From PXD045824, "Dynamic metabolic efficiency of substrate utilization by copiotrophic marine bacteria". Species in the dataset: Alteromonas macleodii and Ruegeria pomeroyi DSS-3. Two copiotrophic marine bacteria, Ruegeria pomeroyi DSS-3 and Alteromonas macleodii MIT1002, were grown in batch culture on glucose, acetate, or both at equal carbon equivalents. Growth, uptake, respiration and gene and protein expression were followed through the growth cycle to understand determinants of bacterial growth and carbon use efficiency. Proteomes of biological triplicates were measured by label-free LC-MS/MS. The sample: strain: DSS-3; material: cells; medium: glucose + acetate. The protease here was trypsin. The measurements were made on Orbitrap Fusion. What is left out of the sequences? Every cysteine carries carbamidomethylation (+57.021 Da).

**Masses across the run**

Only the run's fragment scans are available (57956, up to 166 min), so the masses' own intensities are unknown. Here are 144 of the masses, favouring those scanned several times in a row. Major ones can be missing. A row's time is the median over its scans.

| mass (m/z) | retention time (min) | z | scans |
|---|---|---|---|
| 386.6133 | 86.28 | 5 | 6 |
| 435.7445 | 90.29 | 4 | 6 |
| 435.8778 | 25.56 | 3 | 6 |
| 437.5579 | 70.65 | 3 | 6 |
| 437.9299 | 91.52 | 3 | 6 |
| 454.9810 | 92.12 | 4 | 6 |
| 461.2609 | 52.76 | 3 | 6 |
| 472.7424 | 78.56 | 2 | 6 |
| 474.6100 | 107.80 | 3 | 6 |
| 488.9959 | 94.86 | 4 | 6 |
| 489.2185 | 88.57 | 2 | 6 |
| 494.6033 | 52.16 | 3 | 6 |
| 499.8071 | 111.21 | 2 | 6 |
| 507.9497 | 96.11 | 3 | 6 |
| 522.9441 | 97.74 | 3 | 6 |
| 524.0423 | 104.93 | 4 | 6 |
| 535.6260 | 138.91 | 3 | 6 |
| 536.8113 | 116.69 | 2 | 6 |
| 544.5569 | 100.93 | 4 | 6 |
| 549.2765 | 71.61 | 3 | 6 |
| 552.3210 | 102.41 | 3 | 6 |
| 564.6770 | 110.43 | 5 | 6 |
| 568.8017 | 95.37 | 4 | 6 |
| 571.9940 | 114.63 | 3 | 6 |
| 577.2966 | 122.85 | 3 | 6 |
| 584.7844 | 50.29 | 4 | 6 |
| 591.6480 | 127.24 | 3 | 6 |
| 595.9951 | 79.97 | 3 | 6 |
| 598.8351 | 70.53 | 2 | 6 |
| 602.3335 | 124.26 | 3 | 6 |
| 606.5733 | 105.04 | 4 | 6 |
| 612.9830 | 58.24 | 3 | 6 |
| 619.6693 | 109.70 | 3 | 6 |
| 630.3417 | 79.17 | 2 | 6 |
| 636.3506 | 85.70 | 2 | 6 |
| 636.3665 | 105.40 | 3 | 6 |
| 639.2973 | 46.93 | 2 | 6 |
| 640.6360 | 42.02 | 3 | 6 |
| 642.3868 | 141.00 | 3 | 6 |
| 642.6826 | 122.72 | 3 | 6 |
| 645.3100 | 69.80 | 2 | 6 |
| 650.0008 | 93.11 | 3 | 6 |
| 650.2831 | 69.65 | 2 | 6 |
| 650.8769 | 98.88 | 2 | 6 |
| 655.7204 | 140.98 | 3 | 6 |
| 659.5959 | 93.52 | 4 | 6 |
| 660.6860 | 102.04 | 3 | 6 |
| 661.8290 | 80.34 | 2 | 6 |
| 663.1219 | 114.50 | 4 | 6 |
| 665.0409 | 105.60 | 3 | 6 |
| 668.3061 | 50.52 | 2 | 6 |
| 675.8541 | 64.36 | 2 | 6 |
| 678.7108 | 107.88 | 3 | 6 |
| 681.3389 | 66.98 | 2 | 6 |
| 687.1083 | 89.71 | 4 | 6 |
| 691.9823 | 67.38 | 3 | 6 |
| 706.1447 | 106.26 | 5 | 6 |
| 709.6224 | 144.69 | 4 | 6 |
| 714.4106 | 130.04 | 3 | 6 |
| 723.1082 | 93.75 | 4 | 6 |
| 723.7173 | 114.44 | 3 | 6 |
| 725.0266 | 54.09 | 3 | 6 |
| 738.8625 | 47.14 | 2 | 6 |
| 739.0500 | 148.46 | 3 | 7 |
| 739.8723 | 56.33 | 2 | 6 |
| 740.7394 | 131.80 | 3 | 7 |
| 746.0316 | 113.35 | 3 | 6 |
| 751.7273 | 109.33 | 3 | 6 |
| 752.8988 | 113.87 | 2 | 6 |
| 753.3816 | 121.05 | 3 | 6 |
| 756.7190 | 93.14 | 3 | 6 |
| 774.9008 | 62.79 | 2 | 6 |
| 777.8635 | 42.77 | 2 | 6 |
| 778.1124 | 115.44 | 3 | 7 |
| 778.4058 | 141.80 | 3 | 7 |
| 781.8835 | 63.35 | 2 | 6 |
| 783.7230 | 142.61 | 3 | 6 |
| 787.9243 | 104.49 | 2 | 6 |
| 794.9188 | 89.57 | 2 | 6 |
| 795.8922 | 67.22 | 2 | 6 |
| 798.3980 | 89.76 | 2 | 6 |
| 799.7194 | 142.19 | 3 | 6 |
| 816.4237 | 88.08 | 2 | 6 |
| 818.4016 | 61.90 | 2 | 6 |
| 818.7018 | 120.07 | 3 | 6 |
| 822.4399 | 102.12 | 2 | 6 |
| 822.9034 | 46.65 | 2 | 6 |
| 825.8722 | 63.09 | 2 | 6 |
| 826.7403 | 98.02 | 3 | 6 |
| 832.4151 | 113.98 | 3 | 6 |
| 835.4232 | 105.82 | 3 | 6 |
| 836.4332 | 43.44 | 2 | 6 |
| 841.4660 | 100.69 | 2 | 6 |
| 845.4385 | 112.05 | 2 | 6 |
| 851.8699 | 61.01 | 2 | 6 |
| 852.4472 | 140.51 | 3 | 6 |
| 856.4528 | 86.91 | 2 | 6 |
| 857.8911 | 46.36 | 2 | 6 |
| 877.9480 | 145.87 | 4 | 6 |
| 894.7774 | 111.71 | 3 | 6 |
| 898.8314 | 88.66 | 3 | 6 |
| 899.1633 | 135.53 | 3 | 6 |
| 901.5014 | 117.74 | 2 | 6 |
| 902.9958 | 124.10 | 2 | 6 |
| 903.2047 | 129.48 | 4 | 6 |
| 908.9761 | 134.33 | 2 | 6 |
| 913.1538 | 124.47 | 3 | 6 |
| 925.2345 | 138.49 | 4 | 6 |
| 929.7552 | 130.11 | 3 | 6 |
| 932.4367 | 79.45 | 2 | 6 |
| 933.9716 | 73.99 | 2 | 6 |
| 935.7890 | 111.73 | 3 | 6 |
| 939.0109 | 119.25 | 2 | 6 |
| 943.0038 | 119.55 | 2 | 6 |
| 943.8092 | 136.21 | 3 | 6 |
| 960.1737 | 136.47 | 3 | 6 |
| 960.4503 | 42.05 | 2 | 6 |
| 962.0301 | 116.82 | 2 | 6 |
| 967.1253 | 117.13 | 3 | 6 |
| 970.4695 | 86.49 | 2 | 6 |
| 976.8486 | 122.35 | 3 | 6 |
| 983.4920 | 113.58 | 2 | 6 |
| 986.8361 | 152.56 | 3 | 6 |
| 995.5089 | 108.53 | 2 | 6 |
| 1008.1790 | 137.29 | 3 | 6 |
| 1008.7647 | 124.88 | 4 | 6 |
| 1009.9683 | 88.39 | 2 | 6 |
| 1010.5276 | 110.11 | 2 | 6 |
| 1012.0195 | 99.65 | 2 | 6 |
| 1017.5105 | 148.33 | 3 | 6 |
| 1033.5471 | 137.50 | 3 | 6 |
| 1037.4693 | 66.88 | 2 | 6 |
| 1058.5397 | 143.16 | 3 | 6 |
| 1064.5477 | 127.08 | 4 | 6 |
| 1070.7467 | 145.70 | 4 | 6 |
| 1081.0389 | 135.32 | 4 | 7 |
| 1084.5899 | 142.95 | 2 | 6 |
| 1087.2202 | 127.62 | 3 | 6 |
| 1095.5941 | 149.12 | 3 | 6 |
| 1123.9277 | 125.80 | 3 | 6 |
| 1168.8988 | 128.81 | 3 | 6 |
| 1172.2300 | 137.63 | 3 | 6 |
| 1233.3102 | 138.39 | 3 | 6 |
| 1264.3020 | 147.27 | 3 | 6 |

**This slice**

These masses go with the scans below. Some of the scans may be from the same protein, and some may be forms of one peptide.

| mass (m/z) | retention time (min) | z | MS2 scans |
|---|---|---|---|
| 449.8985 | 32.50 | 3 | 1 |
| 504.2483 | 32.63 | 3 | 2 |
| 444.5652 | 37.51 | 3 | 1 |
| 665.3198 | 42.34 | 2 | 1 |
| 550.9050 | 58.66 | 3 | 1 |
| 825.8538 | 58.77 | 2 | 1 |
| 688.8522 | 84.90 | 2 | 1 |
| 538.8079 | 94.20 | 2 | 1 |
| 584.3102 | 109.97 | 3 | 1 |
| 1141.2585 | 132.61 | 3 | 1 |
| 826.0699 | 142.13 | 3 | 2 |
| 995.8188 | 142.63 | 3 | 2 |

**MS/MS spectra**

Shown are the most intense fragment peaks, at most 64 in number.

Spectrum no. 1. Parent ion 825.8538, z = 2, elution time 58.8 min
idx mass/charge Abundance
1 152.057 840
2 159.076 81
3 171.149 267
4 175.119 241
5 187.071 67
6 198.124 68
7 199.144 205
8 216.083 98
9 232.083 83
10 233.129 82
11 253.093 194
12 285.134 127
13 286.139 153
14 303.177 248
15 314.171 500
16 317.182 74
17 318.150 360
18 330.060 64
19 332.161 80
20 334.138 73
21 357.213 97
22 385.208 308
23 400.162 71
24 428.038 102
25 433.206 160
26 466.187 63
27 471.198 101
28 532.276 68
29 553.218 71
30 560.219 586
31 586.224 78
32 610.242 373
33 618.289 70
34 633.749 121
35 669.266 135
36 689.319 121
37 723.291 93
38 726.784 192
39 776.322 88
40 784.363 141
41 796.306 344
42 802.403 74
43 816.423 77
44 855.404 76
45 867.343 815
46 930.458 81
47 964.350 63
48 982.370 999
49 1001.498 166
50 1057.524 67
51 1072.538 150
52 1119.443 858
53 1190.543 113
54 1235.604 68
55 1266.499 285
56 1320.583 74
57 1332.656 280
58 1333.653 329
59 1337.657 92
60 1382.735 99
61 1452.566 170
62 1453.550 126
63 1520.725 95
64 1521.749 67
Best match: VVDAFHDAGEGSMCR 0.99
Annotated peaks: y9 (982.370) | y8 (867.343) | y10^2+ (560.219) | b3 (314.171) | y5 (610.242) | y7 (796.306) | b4 (385.208) | y11 (1266.499) | a2 (171.149) | y1 (175.119) | b2 (199.144) | int(HD) (253.093) | y13^2+ (726.784) | y13 (1452.566) | int(VDAF) (433.206) | int(VDA) (286.139) | b7 (784.363) | y12^2+ (669.266) | int(FH) (285.134) | y11^2+ (633.749) | int(DAFH) (471.198) | a4 (357.213) | y14^2+ (776.322) | int(DA-CO) (159.076) | b8 (855.404) | int(DAF) (334.138) | int(FHD) (400.162) | y4 (553.218) | b5 (532.276) | int(DA) (187.071) | y3 (466.187)
Probable second peptide in the scan: KSTPYAAQLAAEDAGR, charge 2, m/z 824.92; its peaks: y3 (303.177) | b3 (317.182) | y7 (689.319) | y8 (802.403) | y9 (930.458) | y10 (1001.498) | y11 (1072.538) | y12 (1235.604) | y13 (1332.656) | y15 (1520.725)

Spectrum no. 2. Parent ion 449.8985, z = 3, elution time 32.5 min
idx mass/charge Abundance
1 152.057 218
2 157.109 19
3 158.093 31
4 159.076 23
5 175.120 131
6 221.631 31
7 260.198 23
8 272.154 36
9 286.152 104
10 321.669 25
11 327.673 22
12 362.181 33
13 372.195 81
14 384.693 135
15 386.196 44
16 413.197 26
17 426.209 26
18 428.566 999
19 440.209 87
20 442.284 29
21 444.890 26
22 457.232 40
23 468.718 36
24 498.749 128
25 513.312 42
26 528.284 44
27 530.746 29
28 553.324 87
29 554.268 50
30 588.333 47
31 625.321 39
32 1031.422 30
Best match: RREEAEAAM(+15.99)IR 0.99
Annotated peaks: precursor-CH4SO^3+ (428.566) | y1 (175.120) | b4^2+ (286.152) | b4-NH3 (554.268) | b6^2+ (386.196) | b8^2+ (457.232) | b3^2+ (221.631) | y1-NH3 (158.093) | b9^2+ (530.746) | b7-NH3^2+ (413.197) | b5^2+ (321.669) | b2^2+ (157.109)

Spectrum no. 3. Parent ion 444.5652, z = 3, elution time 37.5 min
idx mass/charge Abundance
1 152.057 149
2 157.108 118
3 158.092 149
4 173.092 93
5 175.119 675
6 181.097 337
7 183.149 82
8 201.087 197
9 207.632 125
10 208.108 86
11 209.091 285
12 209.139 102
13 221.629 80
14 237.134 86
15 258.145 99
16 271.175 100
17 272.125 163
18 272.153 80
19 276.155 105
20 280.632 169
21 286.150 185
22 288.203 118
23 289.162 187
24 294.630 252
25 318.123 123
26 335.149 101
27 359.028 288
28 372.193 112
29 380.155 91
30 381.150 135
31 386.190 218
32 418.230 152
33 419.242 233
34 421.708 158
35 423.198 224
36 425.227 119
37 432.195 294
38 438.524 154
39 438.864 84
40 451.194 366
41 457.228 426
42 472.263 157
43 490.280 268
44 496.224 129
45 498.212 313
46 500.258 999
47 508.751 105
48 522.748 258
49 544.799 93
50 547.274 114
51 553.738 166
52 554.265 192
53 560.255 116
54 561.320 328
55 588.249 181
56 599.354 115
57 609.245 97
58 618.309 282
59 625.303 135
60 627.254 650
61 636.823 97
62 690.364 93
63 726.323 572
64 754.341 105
Relative to scan 2, the neutral mass is about 16.00 Da lighter. Recurring here: that scan's b2^2+, b3^2+, b4^2+, b6^2+, b8^2+ and y1. Shifted by that mass, divided by the ion's charge: scan 2's b9^2+ to 522.748.
Best match: RREEAEAAMIR 0.99
Annotated peaks: y1 (175.119) | b8^2+ (457.228) | y5 (561.320) | y4 (490.280) | b9^2+ (522.748) | y3 (419.242) | b6^2+ (386.190) | b4-NH3 (554.265) | b4^2+ (286.150) | int(AEA) (272.125) | b7^2+ (421.708) | y1-NH3 (158.092) | b5-NH3 (625.303) | b3-NH3 (425.227) | b2^2+ (157.108) | y2 (288.203) | y7-H2O^2+ (372.193) | b6-NH3 (754.341) | y2-NH3 (271.175) | y6 (690.364) | b3^2+ (221.629)

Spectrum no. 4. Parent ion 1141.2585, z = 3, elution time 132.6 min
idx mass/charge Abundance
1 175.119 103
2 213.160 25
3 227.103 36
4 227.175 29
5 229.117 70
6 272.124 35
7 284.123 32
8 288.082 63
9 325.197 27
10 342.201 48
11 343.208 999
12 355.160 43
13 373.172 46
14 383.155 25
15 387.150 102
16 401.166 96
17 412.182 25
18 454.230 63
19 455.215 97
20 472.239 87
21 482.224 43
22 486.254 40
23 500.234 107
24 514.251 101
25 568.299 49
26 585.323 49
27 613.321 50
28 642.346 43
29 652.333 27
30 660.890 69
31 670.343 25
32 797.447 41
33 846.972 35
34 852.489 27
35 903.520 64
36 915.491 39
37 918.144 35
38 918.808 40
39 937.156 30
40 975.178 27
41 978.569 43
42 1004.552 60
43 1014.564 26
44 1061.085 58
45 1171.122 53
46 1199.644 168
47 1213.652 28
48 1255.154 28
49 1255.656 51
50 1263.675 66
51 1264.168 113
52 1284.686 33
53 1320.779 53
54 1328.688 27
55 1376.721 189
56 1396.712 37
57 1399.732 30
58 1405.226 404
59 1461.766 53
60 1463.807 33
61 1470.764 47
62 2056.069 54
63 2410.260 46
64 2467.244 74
Best match: VGDDLLGPEQGGYLSDIVASDAQLRPLLADPAR 0.99
Annotated peaks: y3 (343.208) | y27^2+ (1405.226) | y26^2+ (1376.721) | y23^2+ (1199.644) | y24^2+ iso1 (1264.168) | b5 (500.234) | y1 (175.119) | b4 (387.150) | int(GDDL) (401.166) | a5 (472.239) | int(DL) (229.117) | y12^2+ (660.890) | y24^2+ (1263.675) | y17^2+ (903.520) | int(GDD) (288.082) | y19^2+ (1004.552) | y20^2+ (1061.085) | y28^2+ (1461.766) | y22^2+ (1171.122) | y12 (1320.779) | y24-NH3^2+ iso1 (1255.656) | b6 (613.321) | a6 (585.323) | int(DLL) (342.201) | int(VASD) (373.172) | int(PEQ) (355.160) | b5-H2O (482.224) | y6 (642.346) | y15^2+ (797.447) | y27-NH3^2+ (1396.712) | int(PE) (227.103) | b3 (272.124) | y16^2+ (846.972) | int(GPE) (284.123) | int(LL) (227.175) | y24-NH3^2+ (1255.154) | y3-H2O (325.197) | y8 (852.489) | b7-H2O (652.333) | b7 (670.343) | int(GPEQ) (412.182) | int(IV) (213.160)

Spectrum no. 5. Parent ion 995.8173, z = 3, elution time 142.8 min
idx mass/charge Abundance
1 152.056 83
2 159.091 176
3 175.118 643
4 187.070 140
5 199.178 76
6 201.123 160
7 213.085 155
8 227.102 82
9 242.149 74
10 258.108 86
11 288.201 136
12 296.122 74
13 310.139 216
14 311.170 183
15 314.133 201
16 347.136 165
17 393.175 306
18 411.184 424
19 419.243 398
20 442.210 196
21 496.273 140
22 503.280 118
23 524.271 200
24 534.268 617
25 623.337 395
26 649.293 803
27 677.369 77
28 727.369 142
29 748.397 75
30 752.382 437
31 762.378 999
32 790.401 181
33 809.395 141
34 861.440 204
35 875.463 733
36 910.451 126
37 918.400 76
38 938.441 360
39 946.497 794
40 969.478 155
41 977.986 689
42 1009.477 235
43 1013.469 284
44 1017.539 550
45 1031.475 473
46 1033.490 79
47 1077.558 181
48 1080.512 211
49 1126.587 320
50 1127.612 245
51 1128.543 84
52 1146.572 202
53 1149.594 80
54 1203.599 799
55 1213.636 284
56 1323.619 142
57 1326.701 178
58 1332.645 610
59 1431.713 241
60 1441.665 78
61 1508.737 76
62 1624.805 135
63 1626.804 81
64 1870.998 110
Best match: GAMSIGESAGGLPPDTLVEGEAAILDDMIR 0.90
Annotated peaks: y6 (762.378) | y5 (649.293) | y11 (1203.599) | y8 (946.497) | y7 (875.463) | y18^2+ (977.986) | y1 (175.118) | y4 (534.268) | y12 (1332.645) | y9 (1017.539) | b12 (1031.475) | int(PPDT) (411.184) | y3 (419.243) | int(PPDTLV) (623.337) | b12-H2O (1013.469) | y13 (1431.713) | int(PPD) (310.139) | y10 (1146.572) | int(PDT) (314.133) | int(PPDTL) (524.271) | b5-H2O (442.210) | b4 (347.136) | int(SI) (201.123) | int(PD) (213.085) | y18-NH3^2+ (969.478) | int(GE) (187.070) | y2 (288.201) | int(GEA) (258.108) | b13 (1128.543) | b16 (1441.665) | b11 (918.400) | int(PDT-H2O) (296.122)

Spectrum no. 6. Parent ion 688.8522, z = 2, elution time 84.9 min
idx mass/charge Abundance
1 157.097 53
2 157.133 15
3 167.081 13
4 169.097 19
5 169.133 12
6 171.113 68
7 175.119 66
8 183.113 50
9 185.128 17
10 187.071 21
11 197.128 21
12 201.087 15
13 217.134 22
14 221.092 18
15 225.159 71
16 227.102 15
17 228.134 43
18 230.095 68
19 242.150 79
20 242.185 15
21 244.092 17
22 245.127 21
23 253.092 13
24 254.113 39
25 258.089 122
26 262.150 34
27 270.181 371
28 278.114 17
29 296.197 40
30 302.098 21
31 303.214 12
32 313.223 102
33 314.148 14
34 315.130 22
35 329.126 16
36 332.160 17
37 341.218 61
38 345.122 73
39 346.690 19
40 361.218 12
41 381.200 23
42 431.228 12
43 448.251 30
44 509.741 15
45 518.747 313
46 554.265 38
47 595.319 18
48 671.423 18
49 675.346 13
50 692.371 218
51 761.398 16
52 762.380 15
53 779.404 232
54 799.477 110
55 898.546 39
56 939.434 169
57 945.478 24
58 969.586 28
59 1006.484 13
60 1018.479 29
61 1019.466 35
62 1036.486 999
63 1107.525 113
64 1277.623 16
Best match: VGLAPCSPFSVSR 0.99
Annotated peaks: y9 (1036.486) | b3 (270.181) | y9^2+ (518.747) | y7 (779.404) | y6 (692.371) | y8 (939.434) | int(PC) (258.089) | y10 (1107.525) | a4 (313.223) | int(GLA) (242.150) | int(PCS) (345.122) | int(PC-CO) (230.095) | int(GL) (171.113) | y1 (175.119) | b4 (341.218) | b2 (157.097) | y10^2+ (554.265) | y9-NH3 (1019.466) | y2 (262.150) | y4 (448.251) | y9-H2O (1018.479) | y7-H2O^2+ (381.200) | y2-NH3 (245.127) | y6^2+ (346.690) | int(AP) (169.097) | y5 (595.319) | int(SPF) (332.160) | int(LA) (185.128) | y12 (1277.623) | y7-H2O (761.398) | int(APC) (329.126) | int(LA-CO) (157.133) | y9-H2O^2+ (509.741) | y7-NH3 (762.380) | a3 (242.185) | int(SPF-H2O) (314.148) | y6-NH3 (675.346) | y3 (361.218) | y4-NH3 (431.228)

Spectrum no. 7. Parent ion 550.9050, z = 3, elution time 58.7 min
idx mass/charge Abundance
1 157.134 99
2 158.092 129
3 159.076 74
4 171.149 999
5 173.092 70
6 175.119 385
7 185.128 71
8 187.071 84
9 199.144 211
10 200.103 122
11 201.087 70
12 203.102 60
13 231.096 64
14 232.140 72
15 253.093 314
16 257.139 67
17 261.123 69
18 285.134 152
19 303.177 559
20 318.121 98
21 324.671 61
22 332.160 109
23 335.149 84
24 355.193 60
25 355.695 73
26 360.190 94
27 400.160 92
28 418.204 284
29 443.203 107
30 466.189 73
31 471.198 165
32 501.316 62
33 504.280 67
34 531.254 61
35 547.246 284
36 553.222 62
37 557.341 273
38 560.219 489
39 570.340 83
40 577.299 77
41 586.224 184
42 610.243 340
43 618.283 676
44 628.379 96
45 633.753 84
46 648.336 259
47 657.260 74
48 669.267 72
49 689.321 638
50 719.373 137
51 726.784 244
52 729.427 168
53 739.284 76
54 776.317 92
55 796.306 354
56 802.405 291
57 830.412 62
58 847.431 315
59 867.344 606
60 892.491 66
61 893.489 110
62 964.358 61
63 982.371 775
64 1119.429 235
The same neutral mass as scan 1, in a different charge state and at about the same time. Recurring here: that scan's y7, y8, y9, y10^2+, y11^2+, y12^2+, y13^2+ and y14^2+.
Best match: VVDAFHDAGEGSMCR 0.99
Annotated peaks: a2 (171.149) | y9 (982.371) | y8 (867.344) | y10^2+ (560.219) | y1 (175.119) | y7 (796.306) | y5 (610.243) | int(HD) (253.093) | y13^2+ (726.784) | y10 (1119.429) | b2 (199.144) | int(DAFH) (471.198) | int(FH) (285.134) | y1-NH3 (158.092) | y2-NH3 (318.121) | int(FHD) (400.160) | y14^2+ (776.317) | int(DA) (187.071) | y11^2+ (633.753) | y2 (335.149) | y6 (739.284) | int(DA-CO) (159.076) | y3 (466.189) | y12^2+ (669.267) | int(FH-CO) (257.139) | y4 (553.222) | y9-H2O (964.358)
Probable second peptide in the scan: KSTPYAAQLAAEDAGR, charge 3, m/z 550.28; its peaks: y2 (232.140) | y3 (303.177) | y4 (418.204) | y5 (547.246) | b5 (577.299) | y6 (618.283) | b6 (648.336) | y7 (689.321) | b7 (719.373) | y8 (802.405) | b8 (847.431)

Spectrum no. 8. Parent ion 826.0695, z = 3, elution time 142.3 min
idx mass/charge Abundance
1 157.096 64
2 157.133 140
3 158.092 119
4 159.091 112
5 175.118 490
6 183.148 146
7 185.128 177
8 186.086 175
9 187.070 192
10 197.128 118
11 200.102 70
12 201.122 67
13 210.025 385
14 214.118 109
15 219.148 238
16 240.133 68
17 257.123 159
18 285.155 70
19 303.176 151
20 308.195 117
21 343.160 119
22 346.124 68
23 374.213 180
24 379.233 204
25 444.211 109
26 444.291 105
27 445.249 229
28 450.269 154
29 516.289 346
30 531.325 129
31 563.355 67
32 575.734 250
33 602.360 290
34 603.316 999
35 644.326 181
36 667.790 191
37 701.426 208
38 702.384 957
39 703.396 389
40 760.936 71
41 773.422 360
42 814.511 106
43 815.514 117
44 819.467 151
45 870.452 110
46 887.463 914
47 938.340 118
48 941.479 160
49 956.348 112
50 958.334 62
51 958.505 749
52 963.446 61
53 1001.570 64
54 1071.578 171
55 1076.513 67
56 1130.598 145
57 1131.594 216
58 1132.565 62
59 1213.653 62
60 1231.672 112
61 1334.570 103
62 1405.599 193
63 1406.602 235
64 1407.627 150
Best match: unknown
Seems to contain ions of: FVEAGKLDGAAAITEDALVASGLVR, charge 3, m/z 825.12; its peaks: y1 (175.118) | y4 (444.291) | y5 (531.325) | y6 (602.360) | y7 (701.426) | y8 (814.511)

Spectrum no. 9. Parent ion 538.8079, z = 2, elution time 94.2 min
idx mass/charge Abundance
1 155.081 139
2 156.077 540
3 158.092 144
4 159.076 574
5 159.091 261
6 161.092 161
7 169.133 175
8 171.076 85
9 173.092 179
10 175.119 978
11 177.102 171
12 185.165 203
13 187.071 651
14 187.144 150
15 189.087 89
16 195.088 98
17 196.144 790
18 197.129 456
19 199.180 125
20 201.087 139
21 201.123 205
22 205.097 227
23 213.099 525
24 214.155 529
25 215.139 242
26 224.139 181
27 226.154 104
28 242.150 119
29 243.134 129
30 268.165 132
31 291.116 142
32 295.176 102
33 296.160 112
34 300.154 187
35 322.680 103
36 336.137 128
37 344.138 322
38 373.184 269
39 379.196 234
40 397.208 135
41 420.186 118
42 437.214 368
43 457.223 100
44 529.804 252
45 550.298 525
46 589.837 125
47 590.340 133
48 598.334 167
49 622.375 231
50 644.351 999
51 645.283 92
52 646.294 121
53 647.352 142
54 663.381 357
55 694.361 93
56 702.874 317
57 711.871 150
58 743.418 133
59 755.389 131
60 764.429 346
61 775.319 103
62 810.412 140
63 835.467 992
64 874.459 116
Best match: QIATLIFDR 0.99
Annotated peaks: y7 (835.467) | y1 (175.119) | a2 (214.155) | y4 (550.298) | y3 (437.214) | y5 (663.381) | y6 (764.429) | precursor-H2O^2+ (529.804) | b2-H2O (224.139) | y1-NH3 (158.092) | b4-NH3 (397.208) | b2 (242.150) | y3-NH3 (420.186) | b3-NH3 (296.160) | b3-H2O (295.176)
Probable second peptide in the scan: GFMVPFQPR, charge 2, m/z 539.78; its peaks: b2 (205.097) | b3 (336.137) | y5 (644.351) | y6 (743.418) | y7 (874.459)

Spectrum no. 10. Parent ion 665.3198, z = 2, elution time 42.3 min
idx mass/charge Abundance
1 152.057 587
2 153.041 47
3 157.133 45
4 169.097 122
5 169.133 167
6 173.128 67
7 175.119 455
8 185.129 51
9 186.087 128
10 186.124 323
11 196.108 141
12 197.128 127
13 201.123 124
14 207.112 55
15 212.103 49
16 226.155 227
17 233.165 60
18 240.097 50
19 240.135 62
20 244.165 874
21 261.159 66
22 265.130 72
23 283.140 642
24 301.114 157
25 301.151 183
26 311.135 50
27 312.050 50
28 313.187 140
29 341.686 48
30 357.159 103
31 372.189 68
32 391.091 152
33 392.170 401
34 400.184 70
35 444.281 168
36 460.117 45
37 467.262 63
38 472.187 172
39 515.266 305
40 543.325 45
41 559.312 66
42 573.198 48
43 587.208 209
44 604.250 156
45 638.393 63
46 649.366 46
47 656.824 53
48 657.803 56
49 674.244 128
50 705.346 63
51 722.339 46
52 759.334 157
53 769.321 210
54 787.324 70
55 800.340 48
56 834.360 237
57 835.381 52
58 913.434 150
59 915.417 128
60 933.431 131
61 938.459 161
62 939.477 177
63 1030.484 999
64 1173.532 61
Best match: GGADVLGRPDCGR 0.99
Annotated peaks: y1 (175.119) | y3 (392.170) | y9^2+ (515.266) | b10 (938.459) | b4 (301.114) | y5 (604.250) | y8-NH3 (913.434) | b3 (186.087) | b5 (400.184) | a5 (372.189) | y7-NH3 (800.340)

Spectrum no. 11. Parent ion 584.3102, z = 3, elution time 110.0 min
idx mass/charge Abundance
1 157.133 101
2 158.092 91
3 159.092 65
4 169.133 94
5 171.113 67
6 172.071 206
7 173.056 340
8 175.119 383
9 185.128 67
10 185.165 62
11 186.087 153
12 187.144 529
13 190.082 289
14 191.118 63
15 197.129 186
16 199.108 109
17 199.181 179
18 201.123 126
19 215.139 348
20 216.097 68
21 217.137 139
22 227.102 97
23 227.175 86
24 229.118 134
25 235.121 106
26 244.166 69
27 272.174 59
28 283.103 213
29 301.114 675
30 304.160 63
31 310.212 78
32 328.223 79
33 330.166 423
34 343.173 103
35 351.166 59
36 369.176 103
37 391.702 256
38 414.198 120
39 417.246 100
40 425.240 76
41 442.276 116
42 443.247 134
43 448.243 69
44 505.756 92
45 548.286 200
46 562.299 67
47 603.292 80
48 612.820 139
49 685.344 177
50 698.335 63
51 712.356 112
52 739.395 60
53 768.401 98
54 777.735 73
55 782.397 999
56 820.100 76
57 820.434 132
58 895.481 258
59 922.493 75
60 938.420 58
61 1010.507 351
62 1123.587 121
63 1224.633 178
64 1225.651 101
Best match: DGQIITIDLPHMIER 0.99
Annotated peaks: y6 (782.397) | b3 (301.114) | int(IT-CO) (187.144) | int(TID) (330.166) | y1 (175.119) | y8 (1010.507) | int(IT) (215.139) | b2 (173.056) | y7 (895.481) | y6^2+ (391.702) | b3-H2O (283.103) | y4 (548.286) | int(IT-H2O) (197.129) | int(II-CO) (199.181) | y10 (1224.633) | y5 (685.344) | int(GQ) (186.087) | y10^2+ (612.820) | int(ITID) (443.247) | int(ID) (229.118) | int(ID-CO) (201.123) | y9 (1123.587) | b4 (414.198) | int(PH) (235.121) | y5^2+ (343.173) | y3 (417.246) | y8^2+ (505.756) | y1-NH3 (158.092) | int(II) (227.175) | int(IIT) (328.223) | int(IIT-H2O) (310.212) | y7^2+ (448.243) | y9^2+ (562.299) | y2 (304.160)

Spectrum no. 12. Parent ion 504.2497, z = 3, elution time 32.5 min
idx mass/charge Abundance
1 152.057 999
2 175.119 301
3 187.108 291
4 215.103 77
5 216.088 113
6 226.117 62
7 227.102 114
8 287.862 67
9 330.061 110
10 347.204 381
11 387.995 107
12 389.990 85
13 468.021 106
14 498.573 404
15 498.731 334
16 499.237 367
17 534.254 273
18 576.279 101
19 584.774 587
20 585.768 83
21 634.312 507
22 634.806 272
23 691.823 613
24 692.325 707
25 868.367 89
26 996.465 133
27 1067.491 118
Best match: unknown

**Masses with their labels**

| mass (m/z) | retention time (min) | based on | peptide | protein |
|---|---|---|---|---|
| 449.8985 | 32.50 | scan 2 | RREEAEAAM(+15.99)IR | Transcriptional regulator, GntR family (Q5LVE0) |
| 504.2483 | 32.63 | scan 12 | unassigned | - |
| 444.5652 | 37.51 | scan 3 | RREEAEAAMIR | Transcriptional regulator, GntR family (Q5LVE0) |
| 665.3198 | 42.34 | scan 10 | GGADVLGRPDCGR | Hydroxydechloroatrazine ethylaminohydrolase, putative (Q5LP91) |
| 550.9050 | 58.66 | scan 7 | VVDAFHDAGEGSMCR | Hydroxydechloroatrazine ethylaminohydrolase, putative (Q5LP91) |
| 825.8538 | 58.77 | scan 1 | VVDAFHDAGEGSMCR | Hydroxydechloroatrazine ethylaminohydrolase, putative (Q5LP91) |
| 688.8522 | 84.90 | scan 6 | VGLAPCSPFSVSR | Hydroxydechloroatrazine ethylaminohydrolase, putative (Q5LP91) |
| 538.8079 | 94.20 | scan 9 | QIATLIFDR | Transcriptional regulator, GntR family (Q5LVE0) |
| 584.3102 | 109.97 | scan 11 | DGQIITIDLPHMIER | Hydroxydechloroatrazine ethylaminohydrolase, putative (Q5LP91) |
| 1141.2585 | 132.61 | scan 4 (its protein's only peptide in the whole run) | VGDDLLGPEQGGYLSDIVASDAQLRPLLADPAR | Metallo-beta-lactamase domain-containing protein (Q5LTP0) (rests on one peptide) |
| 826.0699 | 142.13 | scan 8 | unassigned | - |
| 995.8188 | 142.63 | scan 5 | GAMSIGESAGGLPPDTLVEGEAAILDDMIR | Hydroxydechloroatrazine ethylaminohydrolase, putative (Q5LP91) |

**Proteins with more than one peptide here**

- Scans 1, 5, 6, 7, 10 and 11: 5 peptides of Hydroxydechloroatrazine ethylaminohydrolase, putative (SPO2957, Q5LP91). These scans cover residues 152-209, 359-371 and 420-434 of its 444 residues.
- Scans 2, 3 and 9: 2 peptides of Transcriptional regulator, GntR family (SPO0762, Q5LVE0). These scans cover residues 180-199 of its 216 residues.